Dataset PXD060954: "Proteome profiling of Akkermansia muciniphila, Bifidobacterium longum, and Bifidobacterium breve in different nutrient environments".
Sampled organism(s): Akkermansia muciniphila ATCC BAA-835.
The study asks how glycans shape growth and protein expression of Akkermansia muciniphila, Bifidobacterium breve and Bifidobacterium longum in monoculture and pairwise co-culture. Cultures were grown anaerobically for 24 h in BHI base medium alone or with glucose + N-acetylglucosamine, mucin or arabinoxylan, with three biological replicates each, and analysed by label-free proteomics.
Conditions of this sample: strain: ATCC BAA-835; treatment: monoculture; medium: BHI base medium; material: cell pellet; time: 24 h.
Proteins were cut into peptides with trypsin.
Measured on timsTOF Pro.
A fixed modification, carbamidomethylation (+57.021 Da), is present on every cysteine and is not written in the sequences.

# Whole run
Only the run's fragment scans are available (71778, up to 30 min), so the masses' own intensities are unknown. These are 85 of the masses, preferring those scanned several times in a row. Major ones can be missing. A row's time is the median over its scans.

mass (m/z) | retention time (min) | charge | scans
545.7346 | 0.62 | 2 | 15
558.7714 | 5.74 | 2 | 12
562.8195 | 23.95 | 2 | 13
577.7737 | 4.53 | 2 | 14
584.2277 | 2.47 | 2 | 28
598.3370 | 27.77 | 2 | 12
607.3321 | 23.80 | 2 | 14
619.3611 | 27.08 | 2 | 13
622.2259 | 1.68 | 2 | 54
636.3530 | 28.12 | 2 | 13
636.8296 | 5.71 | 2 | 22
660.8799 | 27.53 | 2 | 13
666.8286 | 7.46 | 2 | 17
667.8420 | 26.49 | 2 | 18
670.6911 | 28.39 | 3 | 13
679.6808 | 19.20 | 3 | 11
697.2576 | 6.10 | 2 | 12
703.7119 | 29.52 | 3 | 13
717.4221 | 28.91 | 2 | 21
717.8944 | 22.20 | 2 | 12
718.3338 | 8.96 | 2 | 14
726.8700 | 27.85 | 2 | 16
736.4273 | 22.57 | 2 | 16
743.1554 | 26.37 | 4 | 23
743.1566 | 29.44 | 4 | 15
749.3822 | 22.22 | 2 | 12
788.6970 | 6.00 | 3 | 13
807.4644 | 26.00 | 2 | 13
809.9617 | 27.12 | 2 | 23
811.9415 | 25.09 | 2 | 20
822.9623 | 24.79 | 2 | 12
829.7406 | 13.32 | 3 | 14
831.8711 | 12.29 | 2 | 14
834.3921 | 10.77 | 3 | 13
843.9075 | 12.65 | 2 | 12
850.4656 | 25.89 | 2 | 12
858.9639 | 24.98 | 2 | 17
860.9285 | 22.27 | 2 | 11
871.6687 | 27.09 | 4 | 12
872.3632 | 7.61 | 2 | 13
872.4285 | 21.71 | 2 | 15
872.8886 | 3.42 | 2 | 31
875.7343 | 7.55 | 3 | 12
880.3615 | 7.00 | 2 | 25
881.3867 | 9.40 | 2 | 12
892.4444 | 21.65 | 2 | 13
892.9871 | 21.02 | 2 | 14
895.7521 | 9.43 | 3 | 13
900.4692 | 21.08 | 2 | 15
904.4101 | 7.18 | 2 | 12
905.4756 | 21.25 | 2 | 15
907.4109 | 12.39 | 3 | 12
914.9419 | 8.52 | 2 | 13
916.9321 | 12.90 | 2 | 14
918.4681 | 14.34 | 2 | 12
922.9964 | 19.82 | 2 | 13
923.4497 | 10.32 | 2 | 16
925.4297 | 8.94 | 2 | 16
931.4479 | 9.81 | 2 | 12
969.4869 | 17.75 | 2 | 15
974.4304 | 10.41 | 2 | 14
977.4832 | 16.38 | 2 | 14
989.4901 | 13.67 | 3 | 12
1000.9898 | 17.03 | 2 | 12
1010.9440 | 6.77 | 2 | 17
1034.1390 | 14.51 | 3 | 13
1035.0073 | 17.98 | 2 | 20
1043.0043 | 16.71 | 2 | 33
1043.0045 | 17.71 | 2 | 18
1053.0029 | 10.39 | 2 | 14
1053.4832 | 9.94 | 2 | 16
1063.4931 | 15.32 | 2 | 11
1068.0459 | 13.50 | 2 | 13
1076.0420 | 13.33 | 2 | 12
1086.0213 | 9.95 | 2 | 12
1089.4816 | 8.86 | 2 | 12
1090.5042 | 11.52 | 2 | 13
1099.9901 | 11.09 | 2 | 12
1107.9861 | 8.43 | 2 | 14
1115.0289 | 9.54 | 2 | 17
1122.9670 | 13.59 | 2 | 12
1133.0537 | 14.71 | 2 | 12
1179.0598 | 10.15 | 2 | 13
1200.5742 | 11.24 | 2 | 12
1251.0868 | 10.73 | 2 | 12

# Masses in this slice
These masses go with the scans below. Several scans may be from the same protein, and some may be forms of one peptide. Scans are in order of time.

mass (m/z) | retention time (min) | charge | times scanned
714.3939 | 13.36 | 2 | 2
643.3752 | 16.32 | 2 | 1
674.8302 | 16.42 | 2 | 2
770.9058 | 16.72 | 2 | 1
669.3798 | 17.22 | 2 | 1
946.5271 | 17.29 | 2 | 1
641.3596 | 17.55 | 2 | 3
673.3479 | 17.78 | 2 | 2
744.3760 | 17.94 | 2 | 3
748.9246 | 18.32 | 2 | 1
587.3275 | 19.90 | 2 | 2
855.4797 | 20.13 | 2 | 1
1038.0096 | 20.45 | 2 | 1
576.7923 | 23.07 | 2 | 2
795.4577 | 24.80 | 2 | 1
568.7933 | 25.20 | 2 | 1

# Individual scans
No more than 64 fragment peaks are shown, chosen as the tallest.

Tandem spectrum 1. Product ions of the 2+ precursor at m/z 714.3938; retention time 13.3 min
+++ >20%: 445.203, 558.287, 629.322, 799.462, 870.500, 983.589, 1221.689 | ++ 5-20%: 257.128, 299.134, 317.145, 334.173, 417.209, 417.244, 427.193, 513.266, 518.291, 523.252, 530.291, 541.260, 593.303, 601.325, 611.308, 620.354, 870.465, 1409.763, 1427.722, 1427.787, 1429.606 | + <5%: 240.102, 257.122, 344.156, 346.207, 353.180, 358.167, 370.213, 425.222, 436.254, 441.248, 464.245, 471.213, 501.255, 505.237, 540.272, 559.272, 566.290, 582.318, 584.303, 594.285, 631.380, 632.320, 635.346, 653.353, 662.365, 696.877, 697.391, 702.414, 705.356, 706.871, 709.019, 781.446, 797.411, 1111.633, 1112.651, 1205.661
Labelled peaks: int QQ at 257.122, b3-H2O at 299.134, b3 at 317.145, y3 at 346.207, a4 at 417.209, y4 at 417.244, b4-H2O at 427.193, b4 at 445.203, y5 at 518.291, a5 at 530.291, b5-H2O at 540.272, b5-NH3 at 541.260, b5 at 558.287, int PALTAQ at 582.318, a6 at 601.325, b6-H2O at 611.308, y12^2 at 620.354, b6 at 629.322, y6 at 631.380, y13-NH3^2 at 662.365, y7 at 702.414, y8-H2O at 781.446, b8 at 797.411, y8 at 799.462, y9 at 870.500, y10 at 983.589, y11 at 1111.633, y12-H2O at 1221.689, parent at 1427.787
Proposed sequence: STQQIAPALTAQAK
Conf.: confident
Not ruled out: none found
Protein: Uncharacterized protein (Amuc_1599, B2ULN2)

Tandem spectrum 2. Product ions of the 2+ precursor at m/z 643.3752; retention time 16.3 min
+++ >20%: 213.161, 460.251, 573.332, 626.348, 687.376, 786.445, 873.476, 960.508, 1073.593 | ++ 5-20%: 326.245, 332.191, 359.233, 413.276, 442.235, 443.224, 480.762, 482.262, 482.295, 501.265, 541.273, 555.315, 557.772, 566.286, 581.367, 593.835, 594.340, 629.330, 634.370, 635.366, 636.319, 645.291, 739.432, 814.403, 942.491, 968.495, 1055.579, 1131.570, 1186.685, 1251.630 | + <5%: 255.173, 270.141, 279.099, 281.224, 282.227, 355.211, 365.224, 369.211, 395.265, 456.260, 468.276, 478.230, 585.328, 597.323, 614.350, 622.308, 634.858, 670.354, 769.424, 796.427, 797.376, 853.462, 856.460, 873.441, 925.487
Labelled peaks: b2 at 213.161, b3 at 326.245, y3 at 332.191, b4-H2O at 395.265, b4 at 413.276, y4-NH3 at 443.224, y4 at 460.251, y9^2 at 480.762, b5-H2O at 482.295, y5 at 573.332, b6-H2O at 581.367, y11-NH3^2 at 585.328, y11^2 at 593.835, y11^2 13C at 594.340, parent-H2O^2 at 634.370, parent-NH3^2 at 634.858, y6-NH3 at 670.354, y6 at 687.376, y7-NH3 at 769.424, y7 at 786.445, y8-NH3 at 856.460, y8 at 873.476, y9-H2O at 942.491, y9 at 960.508, y10-H2O at 1055.579, y10 at 1073.593, y11 at 1186.685
Proposed sequence: VLLSSVNLQNAK
Conf.: confident
Not ruled out: none found
Protein: Uncharacterized protein (Amuc_1599, B2ULN2)

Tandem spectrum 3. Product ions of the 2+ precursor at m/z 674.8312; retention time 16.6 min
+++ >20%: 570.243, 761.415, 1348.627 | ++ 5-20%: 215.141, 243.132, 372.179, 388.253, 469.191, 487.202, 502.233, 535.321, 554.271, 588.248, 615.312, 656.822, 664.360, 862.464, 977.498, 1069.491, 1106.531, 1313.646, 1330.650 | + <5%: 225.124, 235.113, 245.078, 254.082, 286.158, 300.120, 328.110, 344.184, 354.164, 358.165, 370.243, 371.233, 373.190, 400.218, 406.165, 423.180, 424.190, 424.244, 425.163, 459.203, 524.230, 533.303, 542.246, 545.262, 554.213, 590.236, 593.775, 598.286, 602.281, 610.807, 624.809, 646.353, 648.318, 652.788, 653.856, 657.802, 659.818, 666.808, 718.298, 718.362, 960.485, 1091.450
Labelled peaks: b2-H2O at 225.124, b2 at 243.132, a3 at 344.184, b3-H2O at 354.164, y3-H2O at 370.243, b3 at 372.179, y3 at 388.253, a4 at 459.203, b4-H2O at 469.191, b4 at 487.202, y4 at 535.321, b5-H2O at 570.243, b5 at 588.248, int PEFQI at 615.312, y5-H2O at 646.353, y5 at 664.360, y6 at 761.415, y7 at 862.464, y8 at 977.498, y9 at 1106.531
Proposed sequence: ELEDTPEFQIK
Conf.: confident
Not ruled out: none found
Protein: Uncharacterized protein (Amuc_1599, B2ULN2)

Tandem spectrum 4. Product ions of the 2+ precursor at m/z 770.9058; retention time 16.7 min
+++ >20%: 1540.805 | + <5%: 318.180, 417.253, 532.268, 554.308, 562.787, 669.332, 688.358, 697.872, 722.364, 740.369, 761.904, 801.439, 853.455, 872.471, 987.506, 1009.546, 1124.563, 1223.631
Labelled peaks: b3 at 318.180, b4 at 417.253, y5 at 532.268, b5 at 554.308, y11^2 at 562.787, b6 at 669.332, y7 at 688.358, b7-H2O at 722.364, b7 at 740.369, parent-H2O^2 at 761.904, y8 at 801.439, b8 at 853.455, y9 at 872.471, y10 at 987.506, b10 at 1009.546, y11 at 1124.563, y12 at 1223.631, parent at 1540.805
Proposed sequence: FGLVHDALGVAQADK
Conf.: confident
Not ruled out: none found
Protein: Periplasmic binding protein (Amuc_1928, B2UNM5)

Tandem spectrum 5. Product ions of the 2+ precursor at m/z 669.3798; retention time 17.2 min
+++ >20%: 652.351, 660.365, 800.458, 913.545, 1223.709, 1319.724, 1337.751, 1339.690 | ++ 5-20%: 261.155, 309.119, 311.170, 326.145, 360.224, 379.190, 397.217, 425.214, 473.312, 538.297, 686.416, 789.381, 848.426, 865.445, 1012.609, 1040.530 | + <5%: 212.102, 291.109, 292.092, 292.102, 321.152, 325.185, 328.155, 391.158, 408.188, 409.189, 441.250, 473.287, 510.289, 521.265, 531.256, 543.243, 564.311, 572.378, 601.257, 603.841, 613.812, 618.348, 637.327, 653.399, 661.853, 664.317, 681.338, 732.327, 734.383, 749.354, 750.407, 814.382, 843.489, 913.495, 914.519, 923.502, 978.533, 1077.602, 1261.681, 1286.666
Labelled peaks: b2 at 212.102, y2 at 261.155, b3-NH3 at 309.119, int PNV at 311.170, b3 at 326.145, y3 at 360.224, a4 at 397.217, b4-NH3 at 408.188, b4 at 425.214, y4 at 473.312, b5-NH3 at 521.265, b5 at 538.297, y5 at 572.378, y11-NH3^2 at 603.841, b6 at 652.351, parent-H2O^2 at 660.365, y6 at 686.416, b7-NH3 at 749.354, y7 at 800.458, b8-NH3 at 848.426, b8 at 865.445, y8 at 913.545, b9 at 978.533, y9 at 1012.609, b10 at 1077.602, y11 at 1223.709, parent at 1337.751
Proposed sequence: NPNVLNNVLVNK
Conf.: confident
Not ruled out: none found
Protein: Periplasmic binding protein (Amuc_1928, B2UNM5)

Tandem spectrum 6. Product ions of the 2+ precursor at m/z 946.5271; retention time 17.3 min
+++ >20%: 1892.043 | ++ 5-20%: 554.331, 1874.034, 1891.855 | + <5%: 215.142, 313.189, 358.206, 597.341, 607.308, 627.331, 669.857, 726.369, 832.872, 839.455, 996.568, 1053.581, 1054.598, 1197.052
Labelled peaks: b2 at 215.142, y3 at 358.206, y5 at 554.331, b6-H2O at 607.308, b13^2 at 669.857, b7 at 726.369, b8 at 839.455, y9 at 996.568, y10 at 1053.581, parent at 1892.043
Proposed sequence: TITATHTLGTVELPVNPK
Conf.: probable
Not ruled out: none found
Protein: Periplasmic binding protein (Amuc_1928, B2UNM5)

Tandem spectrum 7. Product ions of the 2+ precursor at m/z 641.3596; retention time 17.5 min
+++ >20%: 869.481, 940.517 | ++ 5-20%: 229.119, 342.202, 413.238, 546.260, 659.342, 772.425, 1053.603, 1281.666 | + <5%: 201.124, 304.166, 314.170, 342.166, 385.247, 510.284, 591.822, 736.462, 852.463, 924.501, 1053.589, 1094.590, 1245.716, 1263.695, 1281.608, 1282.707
Labelled peaks: a2 at 201.124, b2 at 229.119, y2 at 304.166, int EIA at 314.170, b3 at 342.202, b4 at 413.238, b5 at 510.284, y4 at 546.260, y10^2 at 591.822, y5 at 659.342, b7 at 736.462, y6 at 772.425, y7-NH3 at 852.463, y7 at 869.481, y8 at 940.517, y9 at 1053.603
Proposed sequence: VEIAPILNQER
Conf.: confident
Not ruled out: none found
Protein: Uncharacterized protein (Amuc_1599, B2ULN2)

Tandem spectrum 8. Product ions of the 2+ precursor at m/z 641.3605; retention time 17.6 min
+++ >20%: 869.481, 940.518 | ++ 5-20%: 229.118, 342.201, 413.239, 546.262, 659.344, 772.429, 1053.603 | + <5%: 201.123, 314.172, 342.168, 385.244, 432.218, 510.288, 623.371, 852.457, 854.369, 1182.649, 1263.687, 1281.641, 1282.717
The same precursor as scan 7 and at about the same time. Recurring here: scan 7's b4, b5, y4, y5, y6, y7, y8 and y9.
Labelled peaks: a2 at 201.123, b2 at 229.118, int EIA at 314.172, b3 at 342.201, a4 at 385.244, b4 at 413.239, y3 at 432.218, b5 at 510.288, y4 at 546.262, b6 at 623.371, y5 at 659.344, y6 at 772.429, y7-NH3 at 852.457, y7 at 869.481, y8 at 940.518, y9 at 1053.603, y10 at 1182.649
Proposed sequence: VEIAPILNQER
Conf.: confident
Not ruled out: none found
Protein: Uncharacterized protein (Amuc_1599, B2ULN2)

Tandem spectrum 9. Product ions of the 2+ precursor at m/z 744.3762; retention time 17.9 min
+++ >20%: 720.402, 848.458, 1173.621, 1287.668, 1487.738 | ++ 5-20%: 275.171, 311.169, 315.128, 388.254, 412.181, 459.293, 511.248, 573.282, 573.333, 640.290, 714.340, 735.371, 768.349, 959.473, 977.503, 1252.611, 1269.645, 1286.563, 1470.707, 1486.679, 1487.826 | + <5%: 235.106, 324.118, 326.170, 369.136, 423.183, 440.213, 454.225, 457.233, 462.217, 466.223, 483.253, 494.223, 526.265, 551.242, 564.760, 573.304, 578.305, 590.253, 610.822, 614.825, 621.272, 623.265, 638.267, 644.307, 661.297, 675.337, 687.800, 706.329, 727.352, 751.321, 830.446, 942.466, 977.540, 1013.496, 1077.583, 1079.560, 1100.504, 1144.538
Labelled peaks: y3 at 275.171, int NPV at 311.169, b3 at 315.128, int PVE at 326.170, y4 at 388.254, b4 at 412.181, int ENPV at 440.213, int PVEQ at 454.225, y5 at 459.293, a5 at 483.253, b5-NH3 at 494.223, b5 at 511.248, y6 at 573.333, y11-H2O^2 at 578.305, b6-NH3 at 623.265, b6 at 640.290, y7 at 720.402, parent-H2O^2 at 735.371, b7-NH3 at 751.321, b7 at 768.349, y8 at 848.458, y9 at 977.503, b10 at 1100.504, y11 at 1173.621, y12-H2O at 1269.645, y12 at 1287.668, parent at 1487.738
Proposed sequence: AENPVEQFNAIAGK
Conf.: confident
Not ruled out: none found
Protein: Uncharacterized protein (Amuc_1599, B2ULN2)

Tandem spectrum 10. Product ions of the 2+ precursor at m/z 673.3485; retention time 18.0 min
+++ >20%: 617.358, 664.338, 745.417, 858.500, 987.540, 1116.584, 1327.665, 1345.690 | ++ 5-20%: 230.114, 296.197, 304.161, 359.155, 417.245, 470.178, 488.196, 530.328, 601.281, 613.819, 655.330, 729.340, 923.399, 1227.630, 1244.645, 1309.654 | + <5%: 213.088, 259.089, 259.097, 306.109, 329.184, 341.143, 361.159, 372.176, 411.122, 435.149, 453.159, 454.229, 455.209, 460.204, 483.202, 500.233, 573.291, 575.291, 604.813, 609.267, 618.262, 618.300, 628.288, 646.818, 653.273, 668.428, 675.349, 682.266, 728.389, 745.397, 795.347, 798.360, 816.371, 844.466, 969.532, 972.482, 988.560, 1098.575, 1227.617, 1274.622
Labelled peaks: b2-NH3 at 213.088, b2 at 230.114, int EE at 259.089, y2 at 304.161, b3-H2O at 341.143, b3 at 359.155, int EEL at 372.176, y3 at 417.245, a4 at 460.204, b4 at 488.196, int QEEL at 500.233, y4 at 530.328, b5 at 601.281, y10-H2O^2 at 613.819, y5 at 617.358, parent-H2O^2 at 664.338, y6-NH3 at 728.389, b6 at 729.340, y6 at 745.417, b7-H2O at 798.360, b7 at 816.371, y7 at 858.500, y8-H2O at 969.532, y8 at 987.540, y9-H2O at 1098.575, y9 at 1116.584, y10-NH3 at 1227.617, y10 at 1244.645, parent at 1345.690
Proposed sequence: TQEELQSLLER
Conf.: confident
Not ruled out: none found
Protein: Uncharacterized protein (Amuc_1599, B2ULN2)

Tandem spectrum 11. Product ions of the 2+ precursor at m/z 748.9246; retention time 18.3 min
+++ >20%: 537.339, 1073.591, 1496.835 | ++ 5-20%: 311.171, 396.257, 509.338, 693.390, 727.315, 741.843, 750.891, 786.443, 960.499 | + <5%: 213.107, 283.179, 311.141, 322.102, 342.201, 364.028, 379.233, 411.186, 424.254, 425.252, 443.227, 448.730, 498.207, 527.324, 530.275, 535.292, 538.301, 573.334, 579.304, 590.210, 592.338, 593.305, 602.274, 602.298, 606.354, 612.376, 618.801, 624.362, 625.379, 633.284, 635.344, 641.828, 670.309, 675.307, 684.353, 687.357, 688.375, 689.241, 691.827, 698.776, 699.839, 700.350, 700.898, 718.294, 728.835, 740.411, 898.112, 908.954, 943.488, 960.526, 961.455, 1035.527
Against scan 2, this peptide measures about 211.10 Da heavier. The peaks in common include that scan's y5, y7, y9 and y10. Shifted by that mass: that scan's b2 to 424.254 (b4 here), b3 to 537.339 (b5 here), b4 to 624.362 (b6 here).
Labelled peaks: a3 at 283.179, b3 at 311.171, a4 at 396.257, b4 at 424.254, y4-NH3 at 443.227, b5 at 537.339, y5 at 573.334, b6-H2O at 606.354, b6 at 624.362, b7-H2O at 693.390, parent-NH3^2 at 740.411, y7 at 786.443, y9-NH3 at 943.488, y9 at 960.499, y10 at 1073.591, parent at 1496.835
Proposed sequence: PNVLLSSVNLQNAK
Conf.: probable
Not ruled out: none found
Protein: Uncharacterized protein (Amuc_1599, B2ULN2)

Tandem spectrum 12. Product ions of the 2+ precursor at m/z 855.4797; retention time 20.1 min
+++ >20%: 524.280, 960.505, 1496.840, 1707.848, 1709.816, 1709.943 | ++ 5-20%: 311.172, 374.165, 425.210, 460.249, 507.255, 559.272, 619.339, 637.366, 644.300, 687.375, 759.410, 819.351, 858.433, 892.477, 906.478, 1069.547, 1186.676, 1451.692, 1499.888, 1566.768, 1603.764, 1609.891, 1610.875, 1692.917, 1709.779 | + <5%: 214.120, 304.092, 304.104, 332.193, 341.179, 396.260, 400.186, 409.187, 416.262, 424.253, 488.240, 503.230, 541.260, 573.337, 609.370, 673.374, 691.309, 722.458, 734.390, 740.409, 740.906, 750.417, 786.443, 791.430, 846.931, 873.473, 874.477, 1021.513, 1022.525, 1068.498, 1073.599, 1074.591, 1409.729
Against scan 11, the neutral mass is about 213.11 Da heavier. Shared peaks include scan 11's y5, y7, y9 and y10. Shifted by that mass: that scan's b3 to 524.280 (b5 here), b4 to 637.366 (b6 here).
Labelled peaks: b2 at 214.120, b3 at 311.172, y3 at 332.193, int PNVL at 424.253, b4 at 425.210, y4 at 460.249, b5-NH3 at 507.255, b5 at 524.280, y5 at 573.337, a6 at 609.370, b6 at 637.366, y6 at 687.375, y14-NH3^2 at 740.409, y14-NH3^2 13C at 740.906, y7 at 786.443, y8 at 873.473, y8 13C at 874.477, y9 at 960.505, y10 at 1073.599, y11 at 1186.676, y14 at 1496.840, y15 at 1610.875, parent at 1709.943
Proposed sequence: VNPNVLLSSVNLQNAK
Conf.: confident
Not ruled out: none found
Protein: Uncharacterized protein (Amuc_1599, B2ULN2)

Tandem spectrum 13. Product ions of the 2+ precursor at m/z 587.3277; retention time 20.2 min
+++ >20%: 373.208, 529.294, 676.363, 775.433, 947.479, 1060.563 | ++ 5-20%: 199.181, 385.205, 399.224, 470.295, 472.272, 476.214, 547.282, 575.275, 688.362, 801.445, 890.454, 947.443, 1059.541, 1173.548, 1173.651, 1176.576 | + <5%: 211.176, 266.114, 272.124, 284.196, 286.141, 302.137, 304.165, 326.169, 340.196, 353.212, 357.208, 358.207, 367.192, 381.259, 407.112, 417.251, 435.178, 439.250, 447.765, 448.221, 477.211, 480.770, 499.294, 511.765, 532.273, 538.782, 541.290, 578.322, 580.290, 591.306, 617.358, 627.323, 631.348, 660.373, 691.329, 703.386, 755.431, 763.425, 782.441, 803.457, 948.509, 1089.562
Labelled peaks: a2 at 199.181, int GDV at 272.124, b3 at 284.196, int LGD at 286.141, int VFG at 304.165, int VPE at 326.169, y3 at 373.208, int LGDV at 385.205, b4 at 399.224, y4 at 472.272, y5 at 529.294, parent-H2O^2 at 578.322, y6 at 676.363, y7 at 775.433, b8 at 801.445, y8 at 890.454, y9 at 947.479, y10 at 1060.563, parent at 1173.651
Proposed sequence: LLGDVFGVPEK
Conf.: confident
Not ruled out: none found
Protein: Periplasmic binding protein (Amuc_1928, B2UNM5)

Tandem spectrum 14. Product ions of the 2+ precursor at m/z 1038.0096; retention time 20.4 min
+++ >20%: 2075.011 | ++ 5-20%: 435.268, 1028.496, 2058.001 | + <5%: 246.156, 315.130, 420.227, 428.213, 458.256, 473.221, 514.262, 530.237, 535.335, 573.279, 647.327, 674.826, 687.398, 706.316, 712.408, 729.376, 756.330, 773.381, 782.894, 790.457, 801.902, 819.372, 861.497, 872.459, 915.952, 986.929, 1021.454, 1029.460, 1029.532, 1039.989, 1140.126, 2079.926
Labelled peaks: y3 at 435.268, b4 at 473.221, b5 at 530.237, b7 at 756.330, y6 at 790.457, y14^2 at 801.902, y7 at 861.497, y16^2 at 915.952, parent at 2075.011
Proposed sequence: MLNNGPETEDIAQQVFIR
Conf.: probable
Not ruled out: none found
Protein: RNA polymerase, sigma-24 subunit, ECF subfamily (Amuc_1836, B2UN43)

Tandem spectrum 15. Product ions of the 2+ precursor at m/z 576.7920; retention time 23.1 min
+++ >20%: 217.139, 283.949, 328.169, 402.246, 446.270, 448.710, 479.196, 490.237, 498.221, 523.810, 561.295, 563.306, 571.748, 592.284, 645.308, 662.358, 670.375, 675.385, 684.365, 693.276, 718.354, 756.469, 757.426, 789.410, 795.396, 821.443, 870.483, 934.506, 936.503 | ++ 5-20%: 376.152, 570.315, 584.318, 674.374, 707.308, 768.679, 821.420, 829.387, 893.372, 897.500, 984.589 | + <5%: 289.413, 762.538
Labelled peaks: int M(+15.99)LD at 376.152, y3 at 446.270, b4 at 479.196, y4 at 561.295, b5 at 592.284, y5 at 674.374, b6 at 707.308, y6 at 821.420, b7-CH4SO at 829.387, b7 at 893.372, y7 at 934.506
Proposed sequence: SMIM(+15.99)LDWLK
Conf.: confident
Not ruled out: none found
Protein: Uncharacterized protein (Amuc_1599, B2ULN2)

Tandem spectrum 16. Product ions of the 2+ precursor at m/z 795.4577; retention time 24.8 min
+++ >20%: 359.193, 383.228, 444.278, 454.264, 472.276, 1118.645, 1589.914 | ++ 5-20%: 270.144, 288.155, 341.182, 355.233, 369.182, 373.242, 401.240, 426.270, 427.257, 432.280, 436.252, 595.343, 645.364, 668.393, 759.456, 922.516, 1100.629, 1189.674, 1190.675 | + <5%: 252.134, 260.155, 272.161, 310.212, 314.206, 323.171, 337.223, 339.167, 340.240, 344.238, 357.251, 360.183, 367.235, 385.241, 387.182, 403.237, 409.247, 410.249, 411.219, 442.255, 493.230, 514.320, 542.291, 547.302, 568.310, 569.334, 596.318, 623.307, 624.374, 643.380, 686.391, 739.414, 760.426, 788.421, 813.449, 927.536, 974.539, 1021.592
Labelled peaks: b3-H2O at 270.144, int SIA at 272.161, b3 at 288.155, y3-NH3 at 314.206, int SSIA at 359.193, a4 at 373.242, b4-H2O at 383.228, b4 at 401.240, y4 at 432.280, a5 at 444.278, b5-H2O at 454.264, b5 at 472.276, y5 at 547.302, b6 at 569.334, y11^2 at 595.343, y12-NH3^2 at 643.380, b7 at 668.393, y13-H2O^2 at 686.391, y7 at 759.456, b8-H2O at 813.449, y8 at 922.516, y9 at 1021.592, y10-H2O at 1100.629, y10 at 1118.645, y11 at 1189.674, y11 13C at 1190.675, parent at 1589.914
Proposed sequence: LSSIAPVYLVDTLAK
Conf.: confident
Not ruled out: none found
Protein: Periplasmic binding protein (Amuc_1928, B2UNM5)

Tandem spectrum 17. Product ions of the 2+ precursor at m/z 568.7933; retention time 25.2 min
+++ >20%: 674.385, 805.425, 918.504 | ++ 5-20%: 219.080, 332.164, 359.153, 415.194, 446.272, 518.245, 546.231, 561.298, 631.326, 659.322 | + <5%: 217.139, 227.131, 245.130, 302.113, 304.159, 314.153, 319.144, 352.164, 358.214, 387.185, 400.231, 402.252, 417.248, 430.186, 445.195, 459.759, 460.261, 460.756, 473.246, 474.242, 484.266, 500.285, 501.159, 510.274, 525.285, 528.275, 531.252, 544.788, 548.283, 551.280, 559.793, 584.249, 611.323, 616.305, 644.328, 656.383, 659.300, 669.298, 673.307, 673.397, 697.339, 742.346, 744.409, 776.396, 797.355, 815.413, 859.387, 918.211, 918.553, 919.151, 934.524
Against scan 15, the neutral mass is about 16.00 Da lighter. Recurring here: scan 15's y3, y4 and y5. Moved by the same mass: that scan's y6 to 805.425, y7 to 918.504.
Labelled peaks: b2 at 219.080, int MI at 245.130, int DW at 302.113, b3-H2O at 314.153, b3 at 332.164, int IML at 358.214, int LDW at 415.194, b4-H2O at 445.195, y3 at 446.272, y7^2 at 459.759, y8^2 at 525.285, parent-H2O^2 at 559.793, y4 at 561.298, y5-H2O at 656.383, b6-H2O at 673.307, y5 at 674.385, y6 at 805.425, b7-H2O at 859.387, y7 at 918.504
Proposed sequence: SMIMLDWLK
Conf.: confident
Not ruled out: none found
Protein: Uncharacterized protein (Amuc_1599, B2ULN2)

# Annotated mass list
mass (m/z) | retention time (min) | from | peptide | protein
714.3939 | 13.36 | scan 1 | STQQIAPALTAQAK | Uncharacterized protein (B2ULN2)
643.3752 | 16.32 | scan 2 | VLLSSVNLQNAK | Uncharacterized protein (B2ULN2)
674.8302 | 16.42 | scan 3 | ELEDTPEFQIK | Uncharacterized protein (B2ULN2)
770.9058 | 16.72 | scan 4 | FGLVHDALGVAQADK | Periplasmic binding protein (B2UNM5)
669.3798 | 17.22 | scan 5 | NPNVLNNVLVNK | Periplasmic binding protein (B2UNM5)
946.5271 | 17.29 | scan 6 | TITATHTLGTVELPVNPK | Periplasmic binding protein (B2UNM5)
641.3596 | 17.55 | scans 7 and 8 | VEIAPILNQER | Uncharacterized protein (B2ULN2)
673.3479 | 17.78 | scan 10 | TQEELQSLLER | Uncharacterized protein (B2ULN2)
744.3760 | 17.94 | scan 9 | AENPVEQFNAIAGK | Uncharacterized protein (B2ULN2)
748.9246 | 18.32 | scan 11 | PNVLLSSVNLQNAK | Uncharacterized protein (B2ULN2)
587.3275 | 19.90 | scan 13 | LLGDVFGVPEK | Periplasmic binding protein (B2UNM5)
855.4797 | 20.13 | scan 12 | VNPNVLLSSVNLQNAK | Uncharacterized protein (B2ULN2)
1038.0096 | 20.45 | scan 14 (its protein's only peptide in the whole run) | MLNNGPETEDIAQQVFIR | RNA polymerase, sigma-24 subunit, ECF subfamily (B2UN43) (rests on one peptide)
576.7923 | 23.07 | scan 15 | SMIM(+15.99)LDWLK | Uncharacterized protein (B2ULN2)
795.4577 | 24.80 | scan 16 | LSSIAPVYLVDTLAK | Periplasmic binding protein (B2UNM5)
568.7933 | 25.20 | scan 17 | SMIMLDWLK | Uncharacterized protein (B2ULN2)

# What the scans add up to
- Scans 1, 2, 3, 7, 8, 9, 10, 11, 12, 15 and 17: 9 peptides of Uncharacterized protein (Amuc_1599, B2ULN2). These scans cover residues 440-453, 465-491, 540-573 and 581-591 of its 591 residues.
- Scans 4, 5, 6, 13 and 16: 5 peptides of Periplasmic binding protein (Amuc_1928, B2UNM5). These scans cover residues 27-44, 120-134, 146-156, 201-215 and 254-265 of its 307 residues.